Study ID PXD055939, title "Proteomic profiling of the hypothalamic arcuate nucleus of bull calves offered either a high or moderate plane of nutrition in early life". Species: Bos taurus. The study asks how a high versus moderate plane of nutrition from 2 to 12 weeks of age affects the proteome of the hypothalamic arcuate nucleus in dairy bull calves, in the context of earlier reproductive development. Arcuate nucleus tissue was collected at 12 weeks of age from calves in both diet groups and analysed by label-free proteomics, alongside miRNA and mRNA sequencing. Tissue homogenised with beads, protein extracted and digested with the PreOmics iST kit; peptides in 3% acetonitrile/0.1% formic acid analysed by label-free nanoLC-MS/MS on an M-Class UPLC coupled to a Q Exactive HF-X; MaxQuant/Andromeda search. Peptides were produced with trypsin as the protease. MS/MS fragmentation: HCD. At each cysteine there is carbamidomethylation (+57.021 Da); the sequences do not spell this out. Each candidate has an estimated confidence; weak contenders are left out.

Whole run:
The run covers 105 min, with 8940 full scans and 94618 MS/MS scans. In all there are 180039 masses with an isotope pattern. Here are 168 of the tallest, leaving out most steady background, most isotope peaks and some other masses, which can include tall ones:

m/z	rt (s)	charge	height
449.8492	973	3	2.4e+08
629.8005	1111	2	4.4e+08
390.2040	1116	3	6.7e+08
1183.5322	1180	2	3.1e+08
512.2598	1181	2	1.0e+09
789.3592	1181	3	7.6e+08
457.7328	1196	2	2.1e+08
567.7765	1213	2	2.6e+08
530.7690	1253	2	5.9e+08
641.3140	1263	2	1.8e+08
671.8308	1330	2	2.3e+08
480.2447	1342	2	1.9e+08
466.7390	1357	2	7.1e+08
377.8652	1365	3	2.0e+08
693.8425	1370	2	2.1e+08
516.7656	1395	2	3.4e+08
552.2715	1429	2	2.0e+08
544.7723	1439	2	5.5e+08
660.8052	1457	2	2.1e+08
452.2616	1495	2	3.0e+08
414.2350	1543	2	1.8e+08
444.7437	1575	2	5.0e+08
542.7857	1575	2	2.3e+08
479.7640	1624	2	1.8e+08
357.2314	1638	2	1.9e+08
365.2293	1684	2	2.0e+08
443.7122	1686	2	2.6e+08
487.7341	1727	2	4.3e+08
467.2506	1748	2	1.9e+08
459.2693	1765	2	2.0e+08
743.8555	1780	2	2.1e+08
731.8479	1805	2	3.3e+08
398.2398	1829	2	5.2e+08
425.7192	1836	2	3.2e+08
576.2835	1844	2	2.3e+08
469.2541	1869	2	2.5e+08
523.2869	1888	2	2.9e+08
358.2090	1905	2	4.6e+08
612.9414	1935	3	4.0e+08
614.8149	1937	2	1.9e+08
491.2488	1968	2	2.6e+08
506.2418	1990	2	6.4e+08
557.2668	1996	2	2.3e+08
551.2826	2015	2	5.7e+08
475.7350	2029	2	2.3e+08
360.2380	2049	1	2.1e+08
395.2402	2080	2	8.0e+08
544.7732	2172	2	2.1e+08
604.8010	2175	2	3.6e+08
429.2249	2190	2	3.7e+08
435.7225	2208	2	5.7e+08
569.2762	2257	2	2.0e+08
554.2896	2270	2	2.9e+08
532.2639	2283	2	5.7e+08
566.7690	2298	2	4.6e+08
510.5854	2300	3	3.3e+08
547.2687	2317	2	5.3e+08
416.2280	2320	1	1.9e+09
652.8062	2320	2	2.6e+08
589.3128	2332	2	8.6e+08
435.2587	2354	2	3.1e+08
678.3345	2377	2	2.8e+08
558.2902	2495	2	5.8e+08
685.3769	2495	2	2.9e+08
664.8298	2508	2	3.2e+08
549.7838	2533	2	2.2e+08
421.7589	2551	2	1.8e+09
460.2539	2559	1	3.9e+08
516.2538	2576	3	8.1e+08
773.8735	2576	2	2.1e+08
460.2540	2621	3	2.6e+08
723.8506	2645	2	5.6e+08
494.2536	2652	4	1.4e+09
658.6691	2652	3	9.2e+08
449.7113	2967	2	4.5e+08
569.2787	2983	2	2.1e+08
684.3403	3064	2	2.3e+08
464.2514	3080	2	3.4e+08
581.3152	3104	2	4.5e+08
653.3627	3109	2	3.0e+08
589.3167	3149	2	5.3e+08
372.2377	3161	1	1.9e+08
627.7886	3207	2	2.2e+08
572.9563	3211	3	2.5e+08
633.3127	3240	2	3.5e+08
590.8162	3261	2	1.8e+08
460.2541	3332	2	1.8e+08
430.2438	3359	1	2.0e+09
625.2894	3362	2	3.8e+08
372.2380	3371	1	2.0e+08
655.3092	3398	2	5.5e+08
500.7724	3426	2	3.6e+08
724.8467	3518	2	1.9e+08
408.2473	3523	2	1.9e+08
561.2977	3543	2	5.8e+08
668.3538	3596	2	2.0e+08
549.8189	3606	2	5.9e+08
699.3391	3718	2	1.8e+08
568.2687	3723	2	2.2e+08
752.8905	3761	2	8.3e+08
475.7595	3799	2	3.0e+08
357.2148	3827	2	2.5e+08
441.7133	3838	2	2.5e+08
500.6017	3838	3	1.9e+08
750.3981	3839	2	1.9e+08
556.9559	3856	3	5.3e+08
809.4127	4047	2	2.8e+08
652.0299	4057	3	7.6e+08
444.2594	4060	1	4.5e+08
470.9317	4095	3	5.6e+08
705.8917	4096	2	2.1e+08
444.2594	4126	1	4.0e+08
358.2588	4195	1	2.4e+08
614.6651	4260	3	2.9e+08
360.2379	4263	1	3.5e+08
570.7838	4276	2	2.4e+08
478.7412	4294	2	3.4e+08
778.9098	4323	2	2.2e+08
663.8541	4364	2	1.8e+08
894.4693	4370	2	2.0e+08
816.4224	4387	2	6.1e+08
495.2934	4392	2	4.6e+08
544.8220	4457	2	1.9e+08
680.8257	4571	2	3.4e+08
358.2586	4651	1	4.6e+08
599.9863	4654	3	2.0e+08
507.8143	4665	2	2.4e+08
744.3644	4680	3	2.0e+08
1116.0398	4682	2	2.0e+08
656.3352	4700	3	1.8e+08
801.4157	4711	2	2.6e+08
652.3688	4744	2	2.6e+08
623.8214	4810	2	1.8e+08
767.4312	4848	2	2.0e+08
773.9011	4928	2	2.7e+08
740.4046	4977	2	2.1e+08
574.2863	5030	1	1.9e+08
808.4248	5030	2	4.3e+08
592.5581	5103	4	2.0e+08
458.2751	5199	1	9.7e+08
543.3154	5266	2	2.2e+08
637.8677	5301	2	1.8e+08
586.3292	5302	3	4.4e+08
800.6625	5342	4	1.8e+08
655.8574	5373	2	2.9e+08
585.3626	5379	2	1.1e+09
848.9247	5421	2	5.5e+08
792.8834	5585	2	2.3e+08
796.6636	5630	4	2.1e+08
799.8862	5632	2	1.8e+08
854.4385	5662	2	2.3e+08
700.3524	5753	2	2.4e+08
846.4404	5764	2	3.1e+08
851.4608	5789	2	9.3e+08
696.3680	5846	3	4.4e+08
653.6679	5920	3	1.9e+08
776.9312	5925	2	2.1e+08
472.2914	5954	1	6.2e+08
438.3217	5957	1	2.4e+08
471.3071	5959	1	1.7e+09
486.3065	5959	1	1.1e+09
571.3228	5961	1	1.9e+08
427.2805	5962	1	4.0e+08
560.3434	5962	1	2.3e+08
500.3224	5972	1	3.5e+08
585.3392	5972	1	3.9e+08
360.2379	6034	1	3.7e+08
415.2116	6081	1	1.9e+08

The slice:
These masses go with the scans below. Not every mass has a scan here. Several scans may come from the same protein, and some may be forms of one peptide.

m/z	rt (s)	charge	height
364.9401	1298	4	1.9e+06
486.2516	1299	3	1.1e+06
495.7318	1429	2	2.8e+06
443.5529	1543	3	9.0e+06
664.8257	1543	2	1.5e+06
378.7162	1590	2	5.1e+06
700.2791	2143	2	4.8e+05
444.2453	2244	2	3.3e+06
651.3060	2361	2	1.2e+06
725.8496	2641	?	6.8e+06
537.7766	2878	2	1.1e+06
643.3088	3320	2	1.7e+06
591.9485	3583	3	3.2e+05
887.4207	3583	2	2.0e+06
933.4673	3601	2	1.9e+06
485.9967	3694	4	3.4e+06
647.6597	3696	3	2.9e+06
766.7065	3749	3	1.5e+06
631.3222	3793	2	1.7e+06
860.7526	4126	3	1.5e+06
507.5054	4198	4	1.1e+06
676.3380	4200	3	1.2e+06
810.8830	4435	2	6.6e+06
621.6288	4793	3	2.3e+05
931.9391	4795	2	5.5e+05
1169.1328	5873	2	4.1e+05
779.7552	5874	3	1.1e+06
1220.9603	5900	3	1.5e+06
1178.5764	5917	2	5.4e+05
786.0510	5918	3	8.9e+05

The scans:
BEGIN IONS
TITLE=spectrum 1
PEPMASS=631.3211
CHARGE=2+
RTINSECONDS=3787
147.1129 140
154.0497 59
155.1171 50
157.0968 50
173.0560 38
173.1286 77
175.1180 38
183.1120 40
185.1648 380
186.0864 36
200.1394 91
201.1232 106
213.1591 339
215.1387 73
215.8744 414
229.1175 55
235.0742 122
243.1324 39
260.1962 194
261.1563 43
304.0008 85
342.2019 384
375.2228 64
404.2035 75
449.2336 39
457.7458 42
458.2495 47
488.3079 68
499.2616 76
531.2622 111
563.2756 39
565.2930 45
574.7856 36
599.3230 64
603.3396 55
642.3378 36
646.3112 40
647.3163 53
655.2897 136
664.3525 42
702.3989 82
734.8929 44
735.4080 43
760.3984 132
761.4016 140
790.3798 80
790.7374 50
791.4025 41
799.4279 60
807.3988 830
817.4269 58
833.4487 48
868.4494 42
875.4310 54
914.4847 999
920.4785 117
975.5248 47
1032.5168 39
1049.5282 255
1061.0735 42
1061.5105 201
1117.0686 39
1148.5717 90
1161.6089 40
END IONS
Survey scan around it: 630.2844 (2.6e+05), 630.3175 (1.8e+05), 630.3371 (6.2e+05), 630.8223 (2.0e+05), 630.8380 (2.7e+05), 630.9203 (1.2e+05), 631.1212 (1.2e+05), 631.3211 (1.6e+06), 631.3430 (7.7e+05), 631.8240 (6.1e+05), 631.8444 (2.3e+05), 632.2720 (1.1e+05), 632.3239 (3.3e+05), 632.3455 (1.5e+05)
Peak identities:
* 147.11 = y1
* 173.13 = a2
* 183.11 = b2-H2O
* 201.12 = b2
* 260.20 = y2
* 375.22 = y3
* 449.23 = y8-NH3++
* 457.75 = y8++
* 458.25 = y8++ iso1
* 488.31 = y4
* 499.26 = y9-CH4SO++
* 531.26 = y9++
* 574.79 = y10++
* 599.32 = precursor-CH4SO++
* 603.34 = y5
* 655.29 = int. PDVDLD
* 702.40 = y6
* 799.43 = y7-H2O
* 817.43 = y7
* 914.48 = y8
* 1061.51 = y9
Top hit: ISM[Oxidation]PDVDLDLK
Certainty: secure
Alternative assignments: n/a
From: AHNAK nucleoprotein (AHNAK, A0A3Q1NE82)
Probable second peptide in the scan: IVEIPFNSTNK (2+, m/z 631.34): b2 213.16, y2 261.16, b3 342.20, y5 563.28, y7 807.40, y8 920.48, y9 1049.53

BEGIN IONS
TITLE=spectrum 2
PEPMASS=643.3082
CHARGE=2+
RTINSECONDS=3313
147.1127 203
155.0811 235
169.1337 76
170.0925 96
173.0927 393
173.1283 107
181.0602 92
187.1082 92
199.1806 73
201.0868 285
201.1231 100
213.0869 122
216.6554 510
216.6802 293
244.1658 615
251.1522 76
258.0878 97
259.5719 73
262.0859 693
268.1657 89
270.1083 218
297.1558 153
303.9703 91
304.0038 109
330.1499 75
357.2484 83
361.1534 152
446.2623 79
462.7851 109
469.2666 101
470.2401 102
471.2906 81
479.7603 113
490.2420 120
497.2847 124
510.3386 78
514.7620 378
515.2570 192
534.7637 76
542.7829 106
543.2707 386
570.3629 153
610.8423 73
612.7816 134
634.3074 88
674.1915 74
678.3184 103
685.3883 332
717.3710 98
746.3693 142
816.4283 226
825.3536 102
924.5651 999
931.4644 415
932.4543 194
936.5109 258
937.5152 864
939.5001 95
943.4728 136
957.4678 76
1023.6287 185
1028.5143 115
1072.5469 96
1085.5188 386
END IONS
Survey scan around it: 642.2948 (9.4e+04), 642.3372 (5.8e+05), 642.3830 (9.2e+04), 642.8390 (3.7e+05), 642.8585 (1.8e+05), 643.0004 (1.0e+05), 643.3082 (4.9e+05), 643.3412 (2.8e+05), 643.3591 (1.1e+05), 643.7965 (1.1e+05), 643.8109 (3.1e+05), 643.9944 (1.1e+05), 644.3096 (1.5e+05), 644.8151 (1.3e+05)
Peak identities:
* 147.11 = y1
* 173.09 = a2
* 201.09 = b2
* 244.17 = y2
* 270.11 = int. GPD
* 357.25 = y3
* 471.29 = y4
* 514.76 = y9++
* 534.76 = y10-NH3++
* 543.27 = y10++
* 570.36 = y5
* 634.31 = precursor-H2O++
* 685.39 = y6
* 816.43 = y7
* 931.46 = y8
* 1028.51 = y9
* 1085.52 = y10
Top hit: AEGPDMDVNLPK
Certainty: secure
Alternative assignments: n/a
From: AHNAK nucleoprotein (AHNAK, A0A3Q1NE82)

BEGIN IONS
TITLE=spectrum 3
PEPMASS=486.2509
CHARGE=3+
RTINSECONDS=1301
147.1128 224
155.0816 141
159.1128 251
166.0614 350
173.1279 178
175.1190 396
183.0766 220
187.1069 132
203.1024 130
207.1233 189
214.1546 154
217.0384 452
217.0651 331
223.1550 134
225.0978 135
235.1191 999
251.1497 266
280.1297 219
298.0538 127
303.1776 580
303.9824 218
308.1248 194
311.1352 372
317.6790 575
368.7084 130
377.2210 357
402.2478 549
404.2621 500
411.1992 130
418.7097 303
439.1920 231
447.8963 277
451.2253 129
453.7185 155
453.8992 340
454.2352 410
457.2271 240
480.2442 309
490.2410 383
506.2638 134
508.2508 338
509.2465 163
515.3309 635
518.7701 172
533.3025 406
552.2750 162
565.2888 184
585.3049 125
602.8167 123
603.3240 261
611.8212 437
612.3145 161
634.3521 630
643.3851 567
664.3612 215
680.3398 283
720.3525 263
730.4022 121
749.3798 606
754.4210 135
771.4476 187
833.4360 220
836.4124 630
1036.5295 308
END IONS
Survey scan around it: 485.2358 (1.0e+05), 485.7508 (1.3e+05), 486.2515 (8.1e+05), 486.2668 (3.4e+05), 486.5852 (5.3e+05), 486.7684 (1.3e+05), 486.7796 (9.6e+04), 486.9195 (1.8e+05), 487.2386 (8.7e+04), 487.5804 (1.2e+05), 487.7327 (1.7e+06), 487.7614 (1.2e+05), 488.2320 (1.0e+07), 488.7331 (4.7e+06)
Peak identities:
* 147.11 = y1
* 159.11 = int. SV-CO
* 187.11 = int. SV
* 207.12 = a2
* 225.10 = int. HS
* 235.12 = b2
* 317.68 = y5++
* 404.26 = y3
* 411.20 = int. HSVS
* 418.71 = y7++
* 453.72 = b9-H2O++
* 453.90 = y12+++
* 454.24 = y12+++ iso1
* 480.24 = precursor-H2O+++
* 490.24 = b5-H2O
* 508.25 = b5
* 518.77 = y9++
* 533.30 = y4
* 602.82 = y11-H2O++
* 603.32 = b6-H2O
* 611.82 = y11++
* 634.35 = y5
* 749.38 = y6
* 836.41 = y7
* 1036.53 = y9
Top hit: PHSVSLSDTETRK
Certainty: secure
Alternative assignments: n/a
From: Vesicle-associated membrane protein-associated protein A (VAPA, Q0VCY1)

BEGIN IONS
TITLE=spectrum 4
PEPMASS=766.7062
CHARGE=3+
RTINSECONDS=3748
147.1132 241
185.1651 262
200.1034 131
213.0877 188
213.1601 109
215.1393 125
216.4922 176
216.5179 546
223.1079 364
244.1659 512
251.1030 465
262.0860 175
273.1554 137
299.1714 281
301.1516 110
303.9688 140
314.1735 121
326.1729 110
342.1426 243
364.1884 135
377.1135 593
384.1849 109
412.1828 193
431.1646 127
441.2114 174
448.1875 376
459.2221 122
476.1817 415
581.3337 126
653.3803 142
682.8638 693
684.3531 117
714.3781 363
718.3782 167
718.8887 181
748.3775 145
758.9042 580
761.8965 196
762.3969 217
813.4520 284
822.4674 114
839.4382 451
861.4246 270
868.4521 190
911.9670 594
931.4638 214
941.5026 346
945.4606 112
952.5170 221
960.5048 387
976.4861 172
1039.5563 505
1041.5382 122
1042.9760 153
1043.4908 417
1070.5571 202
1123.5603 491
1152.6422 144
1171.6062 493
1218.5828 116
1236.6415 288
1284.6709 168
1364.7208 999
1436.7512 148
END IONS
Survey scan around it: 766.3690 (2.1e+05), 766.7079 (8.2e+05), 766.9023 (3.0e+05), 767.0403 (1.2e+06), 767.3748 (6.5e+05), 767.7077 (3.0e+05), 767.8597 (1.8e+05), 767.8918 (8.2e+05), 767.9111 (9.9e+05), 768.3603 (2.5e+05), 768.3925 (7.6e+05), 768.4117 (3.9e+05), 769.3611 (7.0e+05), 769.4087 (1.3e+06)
Peak identities:
* 147.11 = y1
* 262.09 = b3
* 301.15 = int. VSGG
* 326.17 = int. PDI
* 377.11 = b4
* 412.18 = b5-CH4SO
* 448.19 = a5
* 476.18 = b5
* 653.38 = y6
* 682.86 = y13++
* 718.38 = y14++
* 761.90 = y15++
* 762.40 = y15++ iso1
* 839.44 = y8
* 868.45 = y18++
* 911.97 = y19++
* 952.52 = y9
* 1039.56 = y10
* 1152.64 = y11
* 1364.72 = y13
Top hit: GGM[Oxidation]DVSGGVSAPDISLGEGHVNVK
Certainty: secure
Alternative assignments: n/a
From: AHNAK nucleoprotein (AHNAK, A0A3Q1NE82)

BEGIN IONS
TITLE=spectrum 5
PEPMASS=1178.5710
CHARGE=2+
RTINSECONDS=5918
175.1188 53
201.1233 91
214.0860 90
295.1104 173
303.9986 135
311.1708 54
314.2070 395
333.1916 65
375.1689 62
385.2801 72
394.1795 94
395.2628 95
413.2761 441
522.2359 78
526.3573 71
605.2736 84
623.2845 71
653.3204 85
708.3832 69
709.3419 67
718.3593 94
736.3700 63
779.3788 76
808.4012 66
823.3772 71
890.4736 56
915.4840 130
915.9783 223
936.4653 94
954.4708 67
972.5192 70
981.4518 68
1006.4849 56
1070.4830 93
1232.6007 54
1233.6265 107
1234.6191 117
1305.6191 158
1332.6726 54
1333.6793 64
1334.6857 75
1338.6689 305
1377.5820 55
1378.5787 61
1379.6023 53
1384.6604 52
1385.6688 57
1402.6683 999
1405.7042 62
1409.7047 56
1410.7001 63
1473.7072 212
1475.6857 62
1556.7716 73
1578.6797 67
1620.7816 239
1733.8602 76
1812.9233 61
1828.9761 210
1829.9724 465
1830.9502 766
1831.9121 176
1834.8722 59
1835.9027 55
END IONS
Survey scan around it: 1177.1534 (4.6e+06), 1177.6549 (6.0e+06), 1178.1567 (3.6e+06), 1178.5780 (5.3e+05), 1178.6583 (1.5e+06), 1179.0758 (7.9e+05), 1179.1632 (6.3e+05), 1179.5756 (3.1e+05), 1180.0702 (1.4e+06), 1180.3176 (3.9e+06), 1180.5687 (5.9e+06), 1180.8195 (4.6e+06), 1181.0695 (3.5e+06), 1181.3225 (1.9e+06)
Peak identities:
* 295.11 = b2
* 333.19 = y2
* 375.17 = int. M[Oxidation]VQ
* 394.18 = b3
* 522.24 = b4
* 605.27 = b5-H2O
* 623.28 = b5
* 653.32 = y11++
* 718.36 = b6-H2O
* 736.37 = b6
* 779.38 = y6
* 890.47 = b8-CH4SO
* 936.47 = b8-H2O
* 954.47 = b8
* 981.45 = y8
* 1305.62 = y11
* 1338.67 = y12-CH4SO
* 1384.66 = y12-H2O
* 1385.67 = y12-H2O iso1
* 1402.67 = y12
* 1409.70 = y13-CH4SO
* 1410.70 = y13-CH4SO iso1
* 1473.71 = y13
* 1556.77 = y14-CH4SO
* 1620.78 = y14
* 1733.86 = y15
* 1834.87 = y16
Top hit: FM[Oxidation]VQTIFAPPNISDM[Oxidation]EAVWK
Certainty: secure
Alternative assignments: n/a
From: Vesicle-associated membrane protein-associated protein A (VAPA, Q0VCY1)

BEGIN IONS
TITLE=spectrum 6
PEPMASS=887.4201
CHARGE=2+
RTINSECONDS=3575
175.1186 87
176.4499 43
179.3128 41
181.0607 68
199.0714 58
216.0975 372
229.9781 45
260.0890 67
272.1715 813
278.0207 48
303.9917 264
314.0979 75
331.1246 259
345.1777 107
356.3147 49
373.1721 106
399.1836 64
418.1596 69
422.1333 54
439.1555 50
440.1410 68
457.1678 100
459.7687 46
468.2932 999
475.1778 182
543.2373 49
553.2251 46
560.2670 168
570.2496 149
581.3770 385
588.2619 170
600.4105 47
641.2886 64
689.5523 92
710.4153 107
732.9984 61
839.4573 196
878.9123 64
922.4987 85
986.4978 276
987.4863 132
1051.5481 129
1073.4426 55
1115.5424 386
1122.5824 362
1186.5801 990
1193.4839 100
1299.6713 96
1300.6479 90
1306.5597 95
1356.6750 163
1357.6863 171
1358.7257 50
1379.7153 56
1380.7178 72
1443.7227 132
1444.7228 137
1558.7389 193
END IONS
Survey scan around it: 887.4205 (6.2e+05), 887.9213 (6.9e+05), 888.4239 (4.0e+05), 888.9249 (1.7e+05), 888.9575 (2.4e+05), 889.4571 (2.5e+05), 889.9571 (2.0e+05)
Peak identities:
* 175.12 = y1
* 199.07 = b2-NH3
* 216.10 = b2
* 260.09 = int. DSG
* 272.17 = y2
* 314.10 = b3-NH3
* 331.12 = b3
* 373.17 = int. DSGI
* 418.16 = b4
* 457.17 = b5-H2O
* 468.29 = y4
* 475.18 = b5
* 560.27 = a6
* 570.25 = b6-H2O
* 581.38 = y5
* 588.26 = b6
* 641.29 = b7-H2O
* 710.42 = y6
* 839.46 = y7
* 878.91 = precursor-NH3++
* 922.50 = y8-CH4SO
* 986.50 = y8
* 1051.55 = y9-CH4SO
* 1115.54 = y9
* 1122.58 = y10-CH4SO
* 1186.58 = y10
* 1299.67 = y11
* 1306.56 = b12
* 1356.68 = y12
* 1357.69 = y12 iso1
* 1379.72 = y13-CH4SO
* 1380.72 = y13-CH4SO iso1
* 1443.72 = y13
* 1444.72 = y13 iso1
* 1558.74 = y14
Top hit: SQDSGIAEM[Oxidation]EELPVPR
Certainty: secure
Alternative assignments: n/a
From: Phytanoyl-CoA hydroxylase interacting protein-like (PHYHIPL, Q32L96)

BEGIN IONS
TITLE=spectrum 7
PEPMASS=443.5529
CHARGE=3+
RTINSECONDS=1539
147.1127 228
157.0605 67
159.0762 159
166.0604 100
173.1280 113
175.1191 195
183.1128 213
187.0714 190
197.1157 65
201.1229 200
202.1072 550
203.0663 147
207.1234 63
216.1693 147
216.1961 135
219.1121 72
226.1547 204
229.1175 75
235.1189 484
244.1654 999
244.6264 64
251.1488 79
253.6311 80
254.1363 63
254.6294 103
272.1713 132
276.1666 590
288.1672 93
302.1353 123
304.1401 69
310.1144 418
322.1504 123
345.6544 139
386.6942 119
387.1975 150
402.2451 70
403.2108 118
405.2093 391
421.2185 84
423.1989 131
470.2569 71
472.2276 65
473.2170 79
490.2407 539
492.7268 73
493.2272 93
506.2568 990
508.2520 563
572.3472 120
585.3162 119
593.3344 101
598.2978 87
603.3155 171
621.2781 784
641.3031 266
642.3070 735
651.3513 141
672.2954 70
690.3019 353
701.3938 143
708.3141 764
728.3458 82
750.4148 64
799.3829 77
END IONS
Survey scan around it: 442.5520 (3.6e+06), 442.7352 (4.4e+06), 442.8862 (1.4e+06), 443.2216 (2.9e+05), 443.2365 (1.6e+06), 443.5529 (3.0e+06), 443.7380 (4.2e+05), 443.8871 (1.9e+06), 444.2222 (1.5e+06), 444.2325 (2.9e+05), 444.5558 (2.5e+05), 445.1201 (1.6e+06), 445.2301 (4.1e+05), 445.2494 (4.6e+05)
Against scan 3, this peptide measures about 128.09 Da lighter. Shared peaks include that scan's b2 and b5. Moved by the same mass, divided by the ion's charge: scan 3's y3 to 276.17 (y2 here), y4 to 405.21 (y3 here), y5 to 506.26 (y4 here), y5++ to 253.63 (y4++ here), y6 to 621.28 (y5 here).
Peak identities:
* 173.13 = int. SL-CO
* 175.12 = y1
* 183.11 = int. SL-H2O
* 201.12 = int. SL
* 202.11 = b4-H2O++
* 203.07 = int. SD
* 207.12 = a2
* 235.12 = b2
* 244.63 = y4-H2O++
* 253.63 = y4++
* 254.63 = b5++
* 276.17 = y2
* 304.14 = b3-H2O
* 322.15 = b3
* 345.65 = y6-H2O++
* 387.20 = y3-H2O
* 403.21 = b4-H2O
* 405.21 = y3
* 421.22 = b4
* 490.24 = b5-H2O
* 506.26 = y4
* 508.25 = b5
* 621.28 = y5
* 690.30 = y6-H2O
* 708.31 = y6
Top hit: PHSVSLSDTETR
Certainty: secure
Alternative assignments: n/a
From: Vesicle-associated membrane protein-associated protein A (VAPA, Q0VCY1)

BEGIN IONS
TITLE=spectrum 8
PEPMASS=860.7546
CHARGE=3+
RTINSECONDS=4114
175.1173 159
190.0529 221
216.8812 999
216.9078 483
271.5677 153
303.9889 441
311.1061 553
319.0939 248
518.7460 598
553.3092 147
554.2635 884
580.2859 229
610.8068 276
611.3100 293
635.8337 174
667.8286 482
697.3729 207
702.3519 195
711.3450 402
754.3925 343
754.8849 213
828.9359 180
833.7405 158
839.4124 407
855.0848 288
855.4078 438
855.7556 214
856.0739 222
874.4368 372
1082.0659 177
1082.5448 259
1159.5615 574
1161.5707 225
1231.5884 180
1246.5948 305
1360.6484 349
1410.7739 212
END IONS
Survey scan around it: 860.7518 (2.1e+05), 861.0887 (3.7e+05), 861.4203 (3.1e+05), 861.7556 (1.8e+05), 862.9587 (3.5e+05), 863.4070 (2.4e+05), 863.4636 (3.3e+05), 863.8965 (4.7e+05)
Peak identities:
* 190.05 = b1
* 319.09 = b2
* 518.75 = b8++
* 554.26 = b9++
* 580.29 = y10++
* 610.81 = b10++
* 611.31 = b10++ iso1
* 667.83 = b11++
* 711.35 = b12++
* 855.08 = precursor-NH3+++
* 874.44 = y7
* 1159.56 = y10
* 1246.59 = y11
* 1360.65 = y12
Top hit: [Acetyl]-M[Oxidation]EVPRLDHALNSPTSPCEEVIK
Certainty: probable
Alternative assignments: n/a
From: Phytanoyl-CoA hydroxylase interacting protein-like (PHYHIPL, Q32L96)

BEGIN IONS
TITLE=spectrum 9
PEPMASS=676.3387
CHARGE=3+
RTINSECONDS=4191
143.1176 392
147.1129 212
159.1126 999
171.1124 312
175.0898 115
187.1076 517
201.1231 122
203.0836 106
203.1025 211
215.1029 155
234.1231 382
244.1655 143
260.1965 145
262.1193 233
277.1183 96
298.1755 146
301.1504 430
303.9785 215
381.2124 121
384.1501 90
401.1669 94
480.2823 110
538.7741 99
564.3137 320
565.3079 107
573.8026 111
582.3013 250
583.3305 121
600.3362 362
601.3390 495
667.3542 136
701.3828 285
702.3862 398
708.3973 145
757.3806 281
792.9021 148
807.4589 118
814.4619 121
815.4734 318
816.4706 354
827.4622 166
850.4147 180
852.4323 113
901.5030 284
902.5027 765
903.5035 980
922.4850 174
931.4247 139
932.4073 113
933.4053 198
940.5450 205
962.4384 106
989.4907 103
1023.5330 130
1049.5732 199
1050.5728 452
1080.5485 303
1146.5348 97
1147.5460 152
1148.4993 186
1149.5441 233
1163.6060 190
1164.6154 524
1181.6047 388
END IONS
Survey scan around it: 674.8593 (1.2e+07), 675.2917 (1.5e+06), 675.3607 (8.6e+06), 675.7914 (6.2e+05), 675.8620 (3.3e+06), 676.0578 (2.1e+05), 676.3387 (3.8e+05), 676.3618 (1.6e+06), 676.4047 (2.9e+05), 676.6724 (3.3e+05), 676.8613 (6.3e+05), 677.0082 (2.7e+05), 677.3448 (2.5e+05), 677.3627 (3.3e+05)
Peak identities:
* 147.11 = y1
* 187.11 = a2
* 215.10 = b2
* 260.20 = y2
* 583.33 = y4
* 757.38 = y13++
* 792.90 = y14++
* 850.41 = y15++
* 852.43 = y7
* 989.49 = y8
Top hit: VDIDAPDVNVHGPDWHLK
Certainty: probable
Alternative assignments: n/a
From: AHNAK nucleoprotein (AHNAK, A0A3Q1NE82)
Probable second peptide in the scan: AVTGTDVDIVFSK (2+, m/z 676.36): b2 171.11, y3 381.21, y4 480.28, y6 708.40, y7 807.46, y8 922.49, y9 1023.53, y11 1181.60

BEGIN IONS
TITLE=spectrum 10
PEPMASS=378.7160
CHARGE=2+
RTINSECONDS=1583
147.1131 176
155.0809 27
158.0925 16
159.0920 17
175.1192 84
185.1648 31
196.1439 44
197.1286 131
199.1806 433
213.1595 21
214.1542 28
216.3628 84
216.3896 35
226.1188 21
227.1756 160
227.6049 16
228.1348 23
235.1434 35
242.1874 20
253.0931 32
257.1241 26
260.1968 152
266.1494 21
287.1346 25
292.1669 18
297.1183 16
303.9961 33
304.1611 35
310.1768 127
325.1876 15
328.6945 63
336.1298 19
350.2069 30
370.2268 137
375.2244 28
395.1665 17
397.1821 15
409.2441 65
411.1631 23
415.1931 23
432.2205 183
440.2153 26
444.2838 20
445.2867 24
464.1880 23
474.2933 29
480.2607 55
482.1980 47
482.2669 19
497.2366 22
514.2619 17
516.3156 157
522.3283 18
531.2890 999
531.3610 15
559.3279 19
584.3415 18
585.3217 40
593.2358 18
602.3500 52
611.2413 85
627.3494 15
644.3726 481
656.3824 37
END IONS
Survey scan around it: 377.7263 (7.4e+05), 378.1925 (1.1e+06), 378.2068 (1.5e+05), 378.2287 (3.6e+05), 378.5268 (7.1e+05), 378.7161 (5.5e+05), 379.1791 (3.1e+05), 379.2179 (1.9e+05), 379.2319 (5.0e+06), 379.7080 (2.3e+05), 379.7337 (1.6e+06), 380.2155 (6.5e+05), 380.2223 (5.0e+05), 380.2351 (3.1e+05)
Peak identities:
* 147.11 = y1
* 155.08 = b2
* 242.19 = y2-H2O
* 260.20 = y2
* 350.21 = y6++
* 375.22 = y3
* 474.29 = y4
* 497.24 = b5
* 584.34 = y5-H2O
* 585.32 = y5-NH3
* 602.35 = y5
Top hit: GPQVDIK
Certainty: probable
Alternative assignments: n/a
From: AHNAK nucleoprotein (AHNAK, A0A3Q1NE82)
Probable second peptide in the scan: TDHGAEIVYK (3+, m/z 378.19): y2 310.18, y3 409.24, b4 411.16, b5 482.20, y4 522.33, b6 611.24

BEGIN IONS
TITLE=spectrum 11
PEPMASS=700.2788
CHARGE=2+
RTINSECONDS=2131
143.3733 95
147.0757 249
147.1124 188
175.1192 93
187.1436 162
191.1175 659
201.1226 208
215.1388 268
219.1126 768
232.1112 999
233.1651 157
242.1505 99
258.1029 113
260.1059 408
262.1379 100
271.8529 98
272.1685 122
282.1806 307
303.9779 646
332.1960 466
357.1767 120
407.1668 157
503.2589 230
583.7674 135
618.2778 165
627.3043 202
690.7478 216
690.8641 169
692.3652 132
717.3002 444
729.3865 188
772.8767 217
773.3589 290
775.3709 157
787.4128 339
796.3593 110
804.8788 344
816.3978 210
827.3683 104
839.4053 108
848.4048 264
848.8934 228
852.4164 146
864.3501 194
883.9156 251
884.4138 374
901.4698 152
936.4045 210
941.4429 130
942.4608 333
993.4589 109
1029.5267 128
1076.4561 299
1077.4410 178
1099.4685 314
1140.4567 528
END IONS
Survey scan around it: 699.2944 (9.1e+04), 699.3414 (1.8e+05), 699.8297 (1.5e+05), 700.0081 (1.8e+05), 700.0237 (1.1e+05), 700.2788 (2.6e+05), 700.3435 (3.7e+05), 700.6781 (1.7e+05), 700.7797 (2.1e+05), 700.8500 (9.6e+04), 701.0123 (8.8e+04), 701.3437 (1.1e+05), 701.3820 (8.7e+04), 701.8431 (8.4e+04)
Peak identities:
* 147.11 = y1
* 232.11 = a2
* 260.11 = b2
* 262.14 = y2
* 407.17 = b3
* 717.30 = y6
* 864.35 = y7
* 1076.46 = y9-CH4SO
* 1140.46 = y9
Top hit: CVFEM[Oxidation]PN[Deamidated]ENDK
Certainty: uncertain
Alternative assignments: CVFEM[Oxidation]PNEN[Deamidated]DK [uncertain]
From: Vesicle-associated membrane protein-associated protein A (VAPA, Q0VCY1)

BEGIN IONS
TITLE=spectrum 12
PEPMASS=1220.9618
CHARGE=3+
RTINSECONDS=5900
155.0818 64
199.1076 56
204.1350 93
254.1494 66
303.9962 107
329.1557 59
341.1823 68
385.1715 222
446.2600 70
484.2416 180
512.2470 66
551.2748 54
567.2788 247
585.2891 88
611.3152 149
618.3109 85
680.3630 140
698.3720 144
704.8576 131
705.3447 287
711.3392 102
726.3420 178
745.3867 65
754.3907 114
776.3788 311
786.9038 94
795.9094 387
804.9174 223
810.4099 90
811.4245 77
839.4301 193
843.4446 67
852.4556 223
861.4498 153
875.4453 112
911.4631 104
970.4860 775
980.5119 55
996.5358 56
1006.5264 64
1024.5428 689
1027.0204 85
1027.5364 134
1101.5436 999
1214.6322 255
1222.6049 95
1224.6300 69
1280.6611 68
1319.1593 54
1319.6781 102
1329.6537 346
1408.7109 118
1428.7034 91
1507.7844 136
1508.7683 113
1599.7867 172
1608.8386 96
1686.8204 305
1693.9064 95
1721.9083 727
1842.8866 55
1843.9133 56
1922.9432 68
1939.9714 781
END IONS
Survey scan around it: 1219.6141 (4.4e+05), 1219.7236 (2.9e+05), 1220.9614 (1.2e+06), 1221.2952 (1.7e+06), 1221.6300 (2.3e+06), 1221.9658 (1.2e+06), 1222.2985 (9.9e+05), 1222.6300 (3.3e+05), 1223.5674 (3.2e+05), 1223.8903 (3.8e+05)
Peak identities:
* 155.08 = int. PG
* 199.11 = int. PT
* 204.14 = y2
* 254.15 = int. PGV
* 329.16 = b3
* 341.18 = int. PGVS
* 385.17 = int. PTGE
* 446.26 = y4
* 484.24 = int. PTGEV
* 512.25 = int. PGVSGN
* 551.27 = y11++
* 585.29 = int. PTGEVT
* 618.31 = y6
* 704.86 = b14++
* 705.34 = y7
* 711.34 = b7
* 745.39 = b15-H2O++
* 754.39 = b15++
* 776.38 = y8
* 795.91 = b16-H2O++
* 804.92 = b16++
* 810.41 = b8
* 852.46 = b17-H2O++
* 861.45 = b17++
* 875.45 = y9
* 911.46 = b9
* 970.49 = y20++
* 1006.53 = b10-H2O
* 1024.54 = b10
* 1027.02 = y21++
* 1101.54 = y11
* 1214.63 = y12
* 1280.66 = b26++
* 1319.16 = y27++
* 1329.65 = y13
* 1408.71 = b14
* 1428.70 = y14
* 1507.78 = b15
* 1599.79 = y16
* 1608.84 = b16
* 1686.82 = y17
* 1693.91 = a17
* 1721.91 = b17
* 1842.89 = y19
* 1922.94 = y20-NH3
* 1939.97 = y20
Top hit: GDRPGIDVTLPTGEVTLPGVSGNVDLPEVASGDLEGK
Certainty: secure
Alternative assignments: n/a
From: AHNAK nucleoprotein (AHNAK, A0A3Q1NE82)

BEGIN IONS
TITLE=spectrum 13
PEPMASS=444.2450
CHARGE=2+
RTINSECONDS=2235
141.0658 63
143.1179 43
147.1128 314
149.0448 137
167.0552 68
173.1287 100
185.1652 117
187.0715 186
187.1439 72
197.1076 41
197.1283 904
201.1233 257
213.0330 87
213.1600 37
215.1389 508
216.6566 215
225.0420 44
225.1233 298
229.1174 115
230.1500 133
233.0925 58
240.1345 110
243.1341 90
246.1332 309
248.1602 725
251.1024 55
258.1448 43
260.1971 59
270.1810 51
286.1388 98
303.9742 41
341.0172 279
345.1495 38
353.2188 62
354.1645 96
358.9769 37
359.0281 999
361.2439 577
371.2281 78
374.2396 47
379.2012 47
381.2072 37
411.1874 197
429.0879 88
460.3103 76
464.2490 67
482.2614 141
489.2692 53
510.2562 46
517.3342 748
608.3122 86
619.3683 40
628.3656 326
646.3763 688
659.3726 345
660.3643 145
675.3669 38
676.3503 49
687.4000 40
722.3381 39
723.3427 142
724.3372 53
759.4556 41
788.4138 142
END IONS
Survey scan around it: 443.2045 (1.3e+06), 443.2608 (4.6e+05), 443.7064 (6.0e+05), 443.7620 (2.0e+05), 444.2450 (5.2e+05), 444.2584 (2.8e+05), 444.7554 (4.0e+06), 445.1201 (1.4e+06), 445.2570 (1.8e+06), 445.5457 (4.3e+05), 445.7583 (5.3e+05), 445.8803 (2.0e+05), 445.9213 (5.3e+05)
Peak identities:
* 147.11 = y1
* 201.12 = a2
* 229.12 = b2
* 258.14 = a3
* 260.20 = y2
* 286.14 = b3
* 374.24 = y4
* 489.27 = y5
* 659.37 = y7
* 788.41 = y8
Top hit: VEGLDGGLK
Certainty: probable
Alternative assignments: n/a
From: AHNAK nucleoprotein (AHNAK, A0A3Q1NE82)

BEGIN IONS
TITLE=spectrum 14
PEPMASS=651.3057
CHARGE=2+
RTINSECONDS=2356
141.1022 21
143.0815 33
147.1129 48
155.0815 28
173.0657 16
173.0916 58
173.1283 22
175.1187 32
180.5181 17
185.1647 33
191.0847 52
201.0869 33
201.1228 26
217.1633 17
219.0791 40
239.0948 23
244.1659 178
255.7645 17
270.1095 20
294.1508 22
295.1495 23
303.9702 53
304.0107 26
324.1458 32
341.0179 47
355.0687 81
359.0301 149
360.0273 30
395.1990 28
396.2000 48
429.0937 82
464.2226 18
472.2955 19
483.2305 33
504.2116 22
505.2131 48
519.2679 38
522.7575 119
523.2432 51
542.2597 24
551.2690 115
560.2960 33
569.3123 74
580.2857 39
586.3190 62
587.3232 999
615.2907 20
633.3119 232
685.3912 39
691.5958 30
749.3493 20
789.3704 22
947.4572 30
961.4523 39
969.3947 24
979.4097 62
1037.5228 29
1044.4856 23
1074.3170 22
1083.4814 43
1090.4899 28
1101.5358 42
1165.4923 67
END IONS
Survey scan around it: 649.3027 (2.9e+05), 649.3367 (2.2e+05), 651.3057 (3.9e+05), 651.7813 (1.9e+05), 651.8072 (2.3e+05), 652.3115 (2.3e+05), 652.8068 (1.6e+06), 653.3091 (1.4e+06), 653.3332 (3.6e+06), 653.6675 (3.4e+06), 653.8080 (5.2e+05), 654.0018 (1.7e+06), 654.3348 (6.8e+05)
Against scan 2, the neutral mass is about 15.99 Da heavier. Recurring here: that scan's b2, y1, y2 and y6. Shifted by that mass, divided by the ion's charge: that scan's y8 to 947.46, y9 to 1044.49, y9++ to 522.76, y10 to 1101.54, y10++ to 551.27.
Peak identities:
* 147.11 = y1
* 173.09 = a2
* 201.09 = b2
* 244.17 = y2
* 519.27 = y10-CH4SO++
* 522.76 = y9++
* 542.26 = y10-H2O++
* 551.27 = y10++
* 685.39 = y6
* 947.46 = y8
* 1044.49 = y9
* 1101.54 = y10
Top hit: AEGPDM[Oxidation]DVNLPK
Certainty: secure
Alternative assignments: n/a
From: AHNAK nucleoprotein (AHNAK, A0A3Q1NE82)

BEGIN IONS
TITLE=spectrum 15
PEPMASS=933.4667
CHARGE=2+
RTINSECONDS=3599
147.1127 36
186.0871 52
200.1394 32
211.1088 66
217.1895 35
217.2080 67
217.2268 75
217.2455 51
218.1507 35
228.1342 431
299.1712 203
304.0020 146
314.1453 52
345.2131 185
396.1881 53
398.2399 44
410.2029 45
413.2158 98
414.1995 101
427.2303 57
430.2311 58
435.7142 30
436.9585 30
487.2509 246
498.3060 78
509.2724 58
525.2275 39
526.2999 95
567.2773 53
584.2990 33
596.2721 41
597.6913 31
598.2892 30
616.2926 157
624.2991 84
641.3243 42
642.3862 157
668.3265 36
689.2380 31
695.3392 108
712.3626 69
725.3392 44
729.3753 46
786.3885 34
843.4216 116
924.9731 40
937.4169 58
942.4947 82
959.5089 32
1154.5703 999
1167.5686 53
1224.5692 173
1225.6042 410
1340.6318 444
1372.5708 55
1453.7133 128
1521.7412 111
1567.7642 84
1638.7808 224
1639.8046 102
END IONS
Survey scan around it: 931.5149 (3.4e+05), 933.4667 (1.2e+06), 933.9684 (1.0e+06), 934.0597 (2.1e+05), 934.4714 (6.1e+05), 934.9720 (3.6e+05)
Peak identities:
* 147.11 = y1
* 186.09 = int. AN
* 200.14 = a2
* 211.11 = b2-NH3
* 218.15 = y2
* 228.13 = b2
* 299.17 = b3
* 314.15 = int. QAN
* 396.19 = b4-NH3
* 413.22 = b4
* 414.20 = int. ANLD
* 427.23 = int. QANL
* 430.23 = y4
* 487.25 = y5
* 498.31 = a5
* 509.27 = b5-NH3
* 526.30 = b5
* 598.29 = y6-H2O
* 616.29 = y6
* 624.30 = b6-NH3
* 641.32 = b6
* 668.33 = int. PDVNIE
* 695.34 = b7-NH3
* 712.36 = b7
* 729.38 = y7
* 843.42 = y8
* 942.49 = y9
* 1154.57 = y11
* 1225.60 = y12
* 1340.63 = y13
* 1453.71 = y14
* 1567.76 = y15
* 1638.78 = y16
Top hit: VQANLDAPDVNIEGPDAK
Certainty: secure
Alternative assignments: n/a
From: AHNAK nucleoprotein (AHNAK, A0A3Q1NE82)

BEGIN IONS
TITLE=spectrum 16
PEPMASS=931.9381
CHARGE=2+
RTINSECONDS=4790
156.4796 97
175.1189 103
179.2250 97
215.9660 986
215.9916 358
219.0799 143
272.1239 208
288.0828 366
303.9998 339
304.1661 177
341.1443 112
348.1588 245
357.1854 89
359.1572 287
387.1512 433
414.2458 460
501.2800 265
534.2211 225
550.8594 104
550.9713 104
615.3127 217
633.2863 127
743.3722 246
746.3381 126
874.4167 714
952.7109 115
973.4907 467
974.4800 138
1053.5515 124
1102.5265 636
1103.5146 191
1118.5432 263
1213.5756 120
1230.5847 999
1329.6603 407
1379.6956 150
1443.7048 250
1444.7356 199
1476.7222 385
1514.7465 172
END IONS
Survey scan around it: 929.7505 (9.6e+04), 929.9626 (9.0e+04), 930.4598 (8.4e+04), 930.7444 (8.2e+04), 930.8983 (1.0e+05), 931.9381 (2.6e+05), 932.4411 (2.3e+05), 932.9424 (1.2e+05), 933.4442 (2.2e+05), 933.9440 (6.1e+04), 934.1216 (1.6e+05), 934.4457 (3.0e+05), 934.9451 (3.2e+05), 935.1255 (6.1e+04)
Peak identities:
* 175.12 = y1
* 272.12 = int. DGV
* 288.08 = b3
* 304.17 = int. GVF
* 359.16 = a4
* 387.15 = b4
* 414.25 = y4
* 501.28 = y5
* 534.22 = b5
* 615.31 = y6
* 633.29 = b6
* 743.37 = y7
* 874.42 = y8
* 973.49 = y9
* 1102.53 = y10
* 1213.58 = y11-NH3
* 1230.58 = y11
* 1329.66 = y12
* 1476.72 = y13
Top hit: DDGVFVQEVMQNSPAAR
Certainty: secure
Alternative assignments: n/a
From: AHNAK nucleoprotein (AHNAK, A0A3Q1NE82)

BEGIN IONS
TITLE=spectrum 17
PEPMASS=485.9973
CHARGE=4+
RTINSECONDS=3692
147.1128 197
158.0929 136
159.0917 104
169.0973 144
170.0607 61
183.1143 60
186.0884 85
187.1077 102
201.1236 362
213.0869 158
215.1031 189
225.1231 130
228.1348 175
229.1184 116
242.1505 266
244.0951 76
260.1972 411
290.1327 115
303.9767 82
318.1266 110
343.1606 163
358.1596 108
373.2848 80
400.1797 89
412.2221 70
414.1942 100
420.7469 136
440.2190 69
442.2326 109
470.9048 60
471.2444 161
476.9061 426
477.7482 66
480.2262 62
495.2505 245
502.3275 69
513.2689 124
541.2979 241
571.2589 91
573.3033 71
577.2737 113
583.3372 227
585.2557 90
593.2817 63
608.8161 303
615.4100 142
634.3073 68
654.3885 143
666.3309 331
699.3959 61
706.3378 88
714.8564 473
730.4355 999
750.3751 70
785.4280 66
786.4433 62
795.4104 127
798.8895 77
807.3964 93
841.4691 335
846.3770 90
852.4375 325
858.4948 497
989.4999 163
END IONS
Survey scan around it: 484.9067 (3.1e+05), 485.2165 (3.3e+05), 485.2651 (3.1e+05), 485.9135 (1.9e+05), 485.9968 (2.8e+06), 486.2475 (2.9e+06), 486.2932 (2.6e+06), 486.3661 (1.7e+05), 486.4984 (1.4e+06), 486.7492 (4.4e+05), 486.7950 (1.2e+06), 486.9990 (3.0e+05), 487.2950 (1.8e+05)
Peak identities:
* 147.11 = y1
* 158.09 = int. NA-CO
* 159.09 = Imm-W
* 169.10 = int. AP
* 186.09 = int. NA
* 187.11 = a2
* 201.12 = int. DI-CO
* 213.09 = int. PD
* 215.10 = b2
* 228.13 = int. IN
* 229.12 = int. DI
* 244.10 = int. DAG
* 260.20 = y2
* 343.16 = int. DIN
* 442.23 = b4
* 476.91 = y13+++
* 495.25 = y8++
* 513.27 = b5
* 573.30 = y10++
* 577.27 = int. PDAGVH
* 583.34 = y4
* 608.82 = y11++
* 666.33 = y12++
* 706.34 = y13-NH3++
* 714.86 = y13++
* 750.38 = y14++
* 795.41 = y6
* 798.89 = y15-NH3++
* 807.40 = y15++
* 852.44 = y7
* 989.50 = y8
Top hit: VDINAPDAGVHGPDWHLK
Certainty: secure
Alternative assignments: n/a
From: AHNAK nucleoprotein (AHNAK, A0A3Q1NE82)
Probable second peptide in the scan: IQDIEILK (2+, m/z 486.29): b2 242.15, y3 373.28, y4 502.33, y5 615.41, y6 730.44, y7 858.49

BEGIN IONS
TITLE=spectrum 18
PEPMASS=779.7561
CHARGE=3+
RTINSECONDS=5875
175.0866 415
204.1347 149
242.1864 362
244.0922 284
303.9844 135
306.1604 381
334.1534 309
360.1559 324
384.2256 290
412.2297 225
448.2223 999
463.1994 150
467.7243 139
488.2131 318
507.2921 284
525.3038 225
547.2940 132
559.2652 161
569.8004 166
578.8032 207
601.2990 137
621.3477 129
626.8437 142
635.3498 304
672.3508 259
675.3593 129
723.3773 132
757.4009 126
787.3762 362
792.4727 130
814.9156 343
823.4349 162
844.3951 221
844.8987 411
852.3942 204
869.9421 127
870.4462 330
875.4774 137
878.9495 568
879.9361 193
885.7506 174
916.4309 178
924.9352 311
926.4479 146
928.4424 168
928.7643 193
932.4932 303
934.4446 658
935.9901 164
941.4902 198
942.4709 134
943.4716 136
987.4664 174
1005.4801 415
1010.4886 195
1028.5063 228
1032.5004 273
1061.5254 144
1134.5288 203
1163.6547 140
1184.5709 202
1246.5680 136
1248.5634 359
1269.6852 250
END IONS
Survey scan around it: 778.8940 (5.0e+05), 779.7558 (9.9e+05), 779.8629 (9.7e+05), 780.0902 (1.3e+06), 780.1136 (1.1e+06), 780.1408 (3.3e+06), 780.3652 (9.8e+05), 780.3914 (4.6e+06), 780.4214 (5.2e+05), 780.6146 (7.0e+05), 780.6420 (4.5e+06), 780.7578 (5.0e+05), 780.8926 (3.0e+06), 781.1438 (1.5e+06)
Peak identities:
* 384.23 = a5
* 412.23 = b5
* 448.22 = y4
* 507.29 = b6-H2O
* 525.30 = b6
* 547.29 = y5
* 578.80 = y11-H2O++
* 675.36 = y6
* 792.47 = b9
* 875.48 = y8
* 932.49 = y9
* 1061.53 = y10
* 1163.65 = b13
Top hit: GPTVGLPGISVQGLEGSLQVPGM[Oxidation]K
Certainty: probable
Alternative assignments: n/a
From: AHNAK nucleoprotein (AHNAK, A0A3Q1NE82)

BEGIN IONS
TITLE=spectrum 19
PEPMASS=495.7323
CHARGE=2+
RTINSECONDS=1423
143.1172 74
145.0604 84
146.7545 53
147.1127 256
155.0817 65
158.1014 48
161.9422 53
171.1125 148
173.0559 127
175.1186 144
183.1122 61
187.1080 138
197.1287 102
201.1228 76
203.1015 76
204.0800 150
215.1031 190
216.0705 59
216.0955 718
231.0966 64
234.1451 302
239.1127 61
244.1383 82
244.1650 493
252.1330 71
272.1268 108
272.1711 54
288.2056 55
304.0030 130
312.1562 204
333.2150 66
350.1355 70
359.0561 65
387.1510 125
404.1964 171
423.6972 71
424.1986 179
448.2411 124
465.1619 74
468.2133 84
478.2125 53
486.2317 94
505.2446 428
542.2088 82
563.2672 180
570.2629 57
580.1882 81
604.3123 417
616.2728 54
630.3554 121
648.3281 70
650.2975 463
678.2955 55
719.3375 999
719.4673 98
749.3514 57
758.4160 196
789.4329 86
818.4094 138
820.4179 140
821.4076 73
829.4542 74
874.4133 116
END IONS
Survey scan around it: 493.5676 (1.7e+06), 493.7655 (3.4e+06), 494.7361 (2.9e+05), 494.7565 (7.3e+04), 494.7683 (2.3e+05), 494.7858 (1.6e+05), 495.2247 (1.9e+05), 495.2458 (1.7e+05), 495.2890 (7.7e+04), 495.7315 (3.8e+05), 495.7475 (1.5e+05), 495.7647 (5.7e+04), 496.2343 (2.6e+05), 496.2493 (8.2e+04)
Peak identities:
* 145.06 = a2
* 147.11 = y1
* 173.06 = b2
* 244.17 = y2
* 272.13 = b3
* 387.15 = b4
* 404.20 = y3
* 468.21 = b5-H2O
* 505.24 = y4
* 604.31 = y5
* 719.34 = y6
* 818.41 = y7
Top hit: GDVDVTCPK
Certainty: secure
Alternative assignments: n/a
From: AHNAK nucleoprotein (AHNAK, A0A3Q1NE82)

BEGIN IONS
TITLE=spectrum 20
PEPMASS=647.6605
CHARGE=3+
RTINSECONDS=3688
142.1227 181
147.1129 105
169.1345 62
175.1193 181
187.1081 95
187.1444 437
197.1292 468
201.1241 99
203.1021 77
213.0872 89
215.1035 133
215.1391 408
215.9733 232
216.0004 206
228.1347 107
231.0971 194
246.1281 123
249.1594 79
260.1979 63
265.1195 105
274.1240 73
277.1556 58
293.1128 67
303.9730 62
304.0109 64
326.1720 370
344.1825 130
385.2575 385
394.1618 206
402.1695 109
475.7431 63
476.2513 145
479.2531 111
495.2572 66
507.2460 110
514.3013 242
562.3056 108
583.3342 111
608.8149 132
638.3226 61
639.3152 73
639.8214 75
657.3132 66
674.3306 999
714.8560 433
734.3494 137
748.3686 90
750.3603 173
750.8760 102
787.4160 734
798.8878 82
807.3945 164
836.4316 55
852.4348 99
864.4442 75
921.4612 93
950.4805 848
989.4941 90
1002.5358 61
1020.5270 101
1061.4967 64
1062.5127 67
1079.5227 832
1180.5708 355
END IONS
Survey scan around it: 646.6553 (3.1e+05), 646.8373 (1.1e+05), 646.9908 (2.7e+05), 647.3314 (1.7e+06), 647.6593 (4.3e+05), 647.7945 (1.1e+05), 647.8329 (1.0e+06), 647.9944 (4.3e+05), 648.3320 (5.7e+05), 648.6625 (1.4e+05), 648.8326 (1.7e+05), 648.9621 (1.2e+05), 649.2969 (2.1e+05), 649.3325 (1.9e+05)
Same neutral mass as scan 17, in a different charge state and at about the same time. The peaks in common include scan 17's y2, y4, y7, y8, y8++, y11++, y13++ and y15++.
Peak identities:
* 147.11 = y1
* 187.11 = a2
* 215.10 = b2
* 260.20 = y2
* 495.26 = y8++
* 583.33 = y4
* 608.81 = y11++
* 714.86 = y13++
* 798.89 = y15-NH3++
* 807.39 = y15++
* 852.43 = y7
* 921.46 = y17++
* 989.49 = y8
Top hit: VDINAPDAGVHGPDWHLK
Certainty: secure
Alternative assignments: n/a
From: AHNAK nucleoprotein (AHNAK, A0A3Q1NE82)
Probable second peptide in the scan: ITEYLCEPLR (2+, m/z 647.33): y1 175.12, b2 215.14, b3 344.18, y3 385.26, b4 507.25, y4 514.30, y5 674.33, y6 787.42, y7 950.48, y8 1079.52, y9 1180.57

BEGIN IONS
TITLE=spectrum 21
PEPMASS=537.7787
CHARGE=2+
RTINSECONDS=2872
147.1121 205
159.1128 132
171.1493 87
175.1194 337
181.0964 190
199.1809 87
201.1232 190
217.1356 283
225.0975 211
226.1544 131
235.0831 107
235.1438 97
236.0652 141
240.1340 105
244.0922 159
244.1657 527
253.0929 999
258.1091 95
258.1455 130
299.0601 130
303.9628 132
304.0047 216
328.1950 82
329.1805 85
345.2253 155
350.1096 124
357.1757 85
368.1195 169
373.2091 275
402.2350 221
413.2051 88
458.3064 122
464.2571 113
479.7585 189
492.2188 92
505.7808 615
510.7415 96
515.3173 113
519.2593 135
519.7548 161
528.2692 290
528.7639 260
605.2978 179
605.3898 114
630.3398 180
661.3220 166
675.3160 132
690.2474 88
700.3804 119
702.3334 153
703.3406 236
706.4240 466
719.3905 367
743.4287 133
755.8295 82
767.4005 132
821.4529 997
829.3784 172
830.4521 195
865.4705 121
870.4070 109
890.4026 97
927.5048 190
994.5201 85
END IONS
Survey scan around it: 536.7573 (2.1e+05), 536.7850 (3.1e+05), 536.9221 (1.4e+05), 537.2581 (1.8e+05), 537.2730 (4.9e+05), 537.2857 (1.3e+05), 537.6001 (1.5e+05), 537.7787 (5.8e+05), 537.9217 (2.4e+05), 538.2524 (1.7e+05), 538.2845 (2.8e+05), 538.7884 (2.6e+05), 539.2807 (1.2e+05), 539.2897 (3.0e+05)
Peak identities:
* 147.11 = y1
* 181.10 = b2-CH4SO
* 226.15 = y2-H2O
* 244.17 = y2
* 402.24 = y4
* 464.26 = y9++
* 505.78 = precursor-CH4SO++
* 515.32 = y5
* 528.76 = precursor-H2O++
* 630.34 = y6
* 743.43 = y7
* 830.45 = y8
* 927.50 = y9
Top hit: M[Oxidation]PSLDISAPK
Certainty: secure
Alternative assignments: n/a
From: AHNAK nucleoprotein (AHNAK, A0A3Q1NE82)

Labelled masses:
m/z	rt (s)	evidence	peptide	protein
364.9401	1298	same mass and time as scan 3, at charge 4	PHSVSLSDTETRK	VAPA
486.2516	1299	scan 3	PHSVSLSDTETRK	VAPA
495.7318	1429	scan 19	GDVDVTCPK	AHNAK
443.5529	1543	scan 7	PHSVSLSDTETR	VAPA
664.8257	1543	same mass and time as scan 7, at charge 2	PHSVSLSDTETR	VAPA
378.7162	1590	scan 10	GPQVDIK	AHNAK
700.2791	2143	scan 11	CVFEM[Oxidation]PN[Deamidated]ENDK (site uncertain)	VAPA
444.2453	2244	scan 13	VEGLDGGLK	AHNAK
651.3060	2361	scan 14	AEGPDM[Oxidation]DVNLPK	AHNAK
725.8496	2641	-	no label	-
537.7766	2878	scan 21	M[Oxidation]PSLDISAPK	AHNAK
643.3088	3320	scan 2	AEGPDMDVNLPK	AHNAK
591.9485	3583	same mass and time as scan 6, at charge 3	SQDSGIAEM[Oxidation]EELPVPR	PHYHIPL
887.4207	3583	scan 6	SQDSGIAEM[Oxidation]EELPVPR	PHYHIPL
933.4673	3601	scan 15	VQANLDAPDVNIEGPDAK	AHNAK
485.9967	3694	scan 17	VDINAPDAGVHGPDWHLK	AHNAK
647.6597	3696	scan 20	VDINAPDAGVHGPDWHLK	AHNAK
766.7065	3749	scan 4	GGM[Oxidation]DVSGGVSAPDISLGEGHVNVK	AHNAK
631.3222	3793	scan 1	ISM[Oxidation]PDVDLDLK	AHNAK
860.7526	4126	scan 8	[Acetyl]-M[Oxidation]EVPRLDHALNSPTSPCEEVIK	PHYHIPL
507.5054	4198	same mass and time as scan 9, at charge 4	VDIDAPDVNVHGPDWHLK	AHNAK
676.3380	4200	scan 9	VDIDAPDVNVHGPDWHLK	AHNAK
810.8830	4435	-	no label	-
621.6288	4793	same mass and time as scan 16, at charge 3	DDGVFVQEVMQNSPAAR	AHNAK
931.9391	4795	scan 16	DDGVFVQEVMQNSPAAR	AHNAK
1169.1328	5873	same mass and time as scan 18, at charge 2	GPTVGLPGISVQGLEGSLQVPGM[Oxidation]K	AHNAK
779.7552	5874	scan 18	GPTVGLPGISVQGLEGSLQVPGM[Oxidation]K	AHNAK
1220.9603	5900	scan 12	GDRPGIDVTLPTGEVTLPGVSGNVDLPEVASGDLEGK	AHNAK
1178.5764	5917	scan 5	FM[Oxidation]VQTIFAPPNISDM[Oxidation]EAVWK	VAPA
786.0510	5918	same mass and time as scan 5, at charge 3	FM[Oxidation]VQTIFAPPNISDM[Oxidation]EAVWK	VAPA

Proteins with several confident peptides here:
- Scans 1, 2, 4, 9, 10, 12, 13, 14, 15, 16, 17, 18, 19, 20 and 21: 13 peptides of AHNAK nucleoprotein (AHNAK, A0A3Q1NE82). These scans cover residues 30-46, 448-484, 1750-1767, 2070-2076, 2577-2588, 2647-2655, 3315-3323, 3784-3801, 4591-4601, 4648-4657, 4908-4925, 5225-5248 and 5318-5341 of its 5640 residues.
- Scans 3, 5, 7 and 11: 4 peptides of Vesicle-associated membrane protein-associated protein A (VAPA, Q0VCY1). These scans cover residues 95-114, 128-138 and 162-174 of its 249 residues.
- Scans 6 and 8: 2 peptides of Phytanoyl-CoA hydroxylase interacting protein-like (PHYHIPL, Q32L96). These scans cover residues 1-22 and 39-54 of its 376 residues.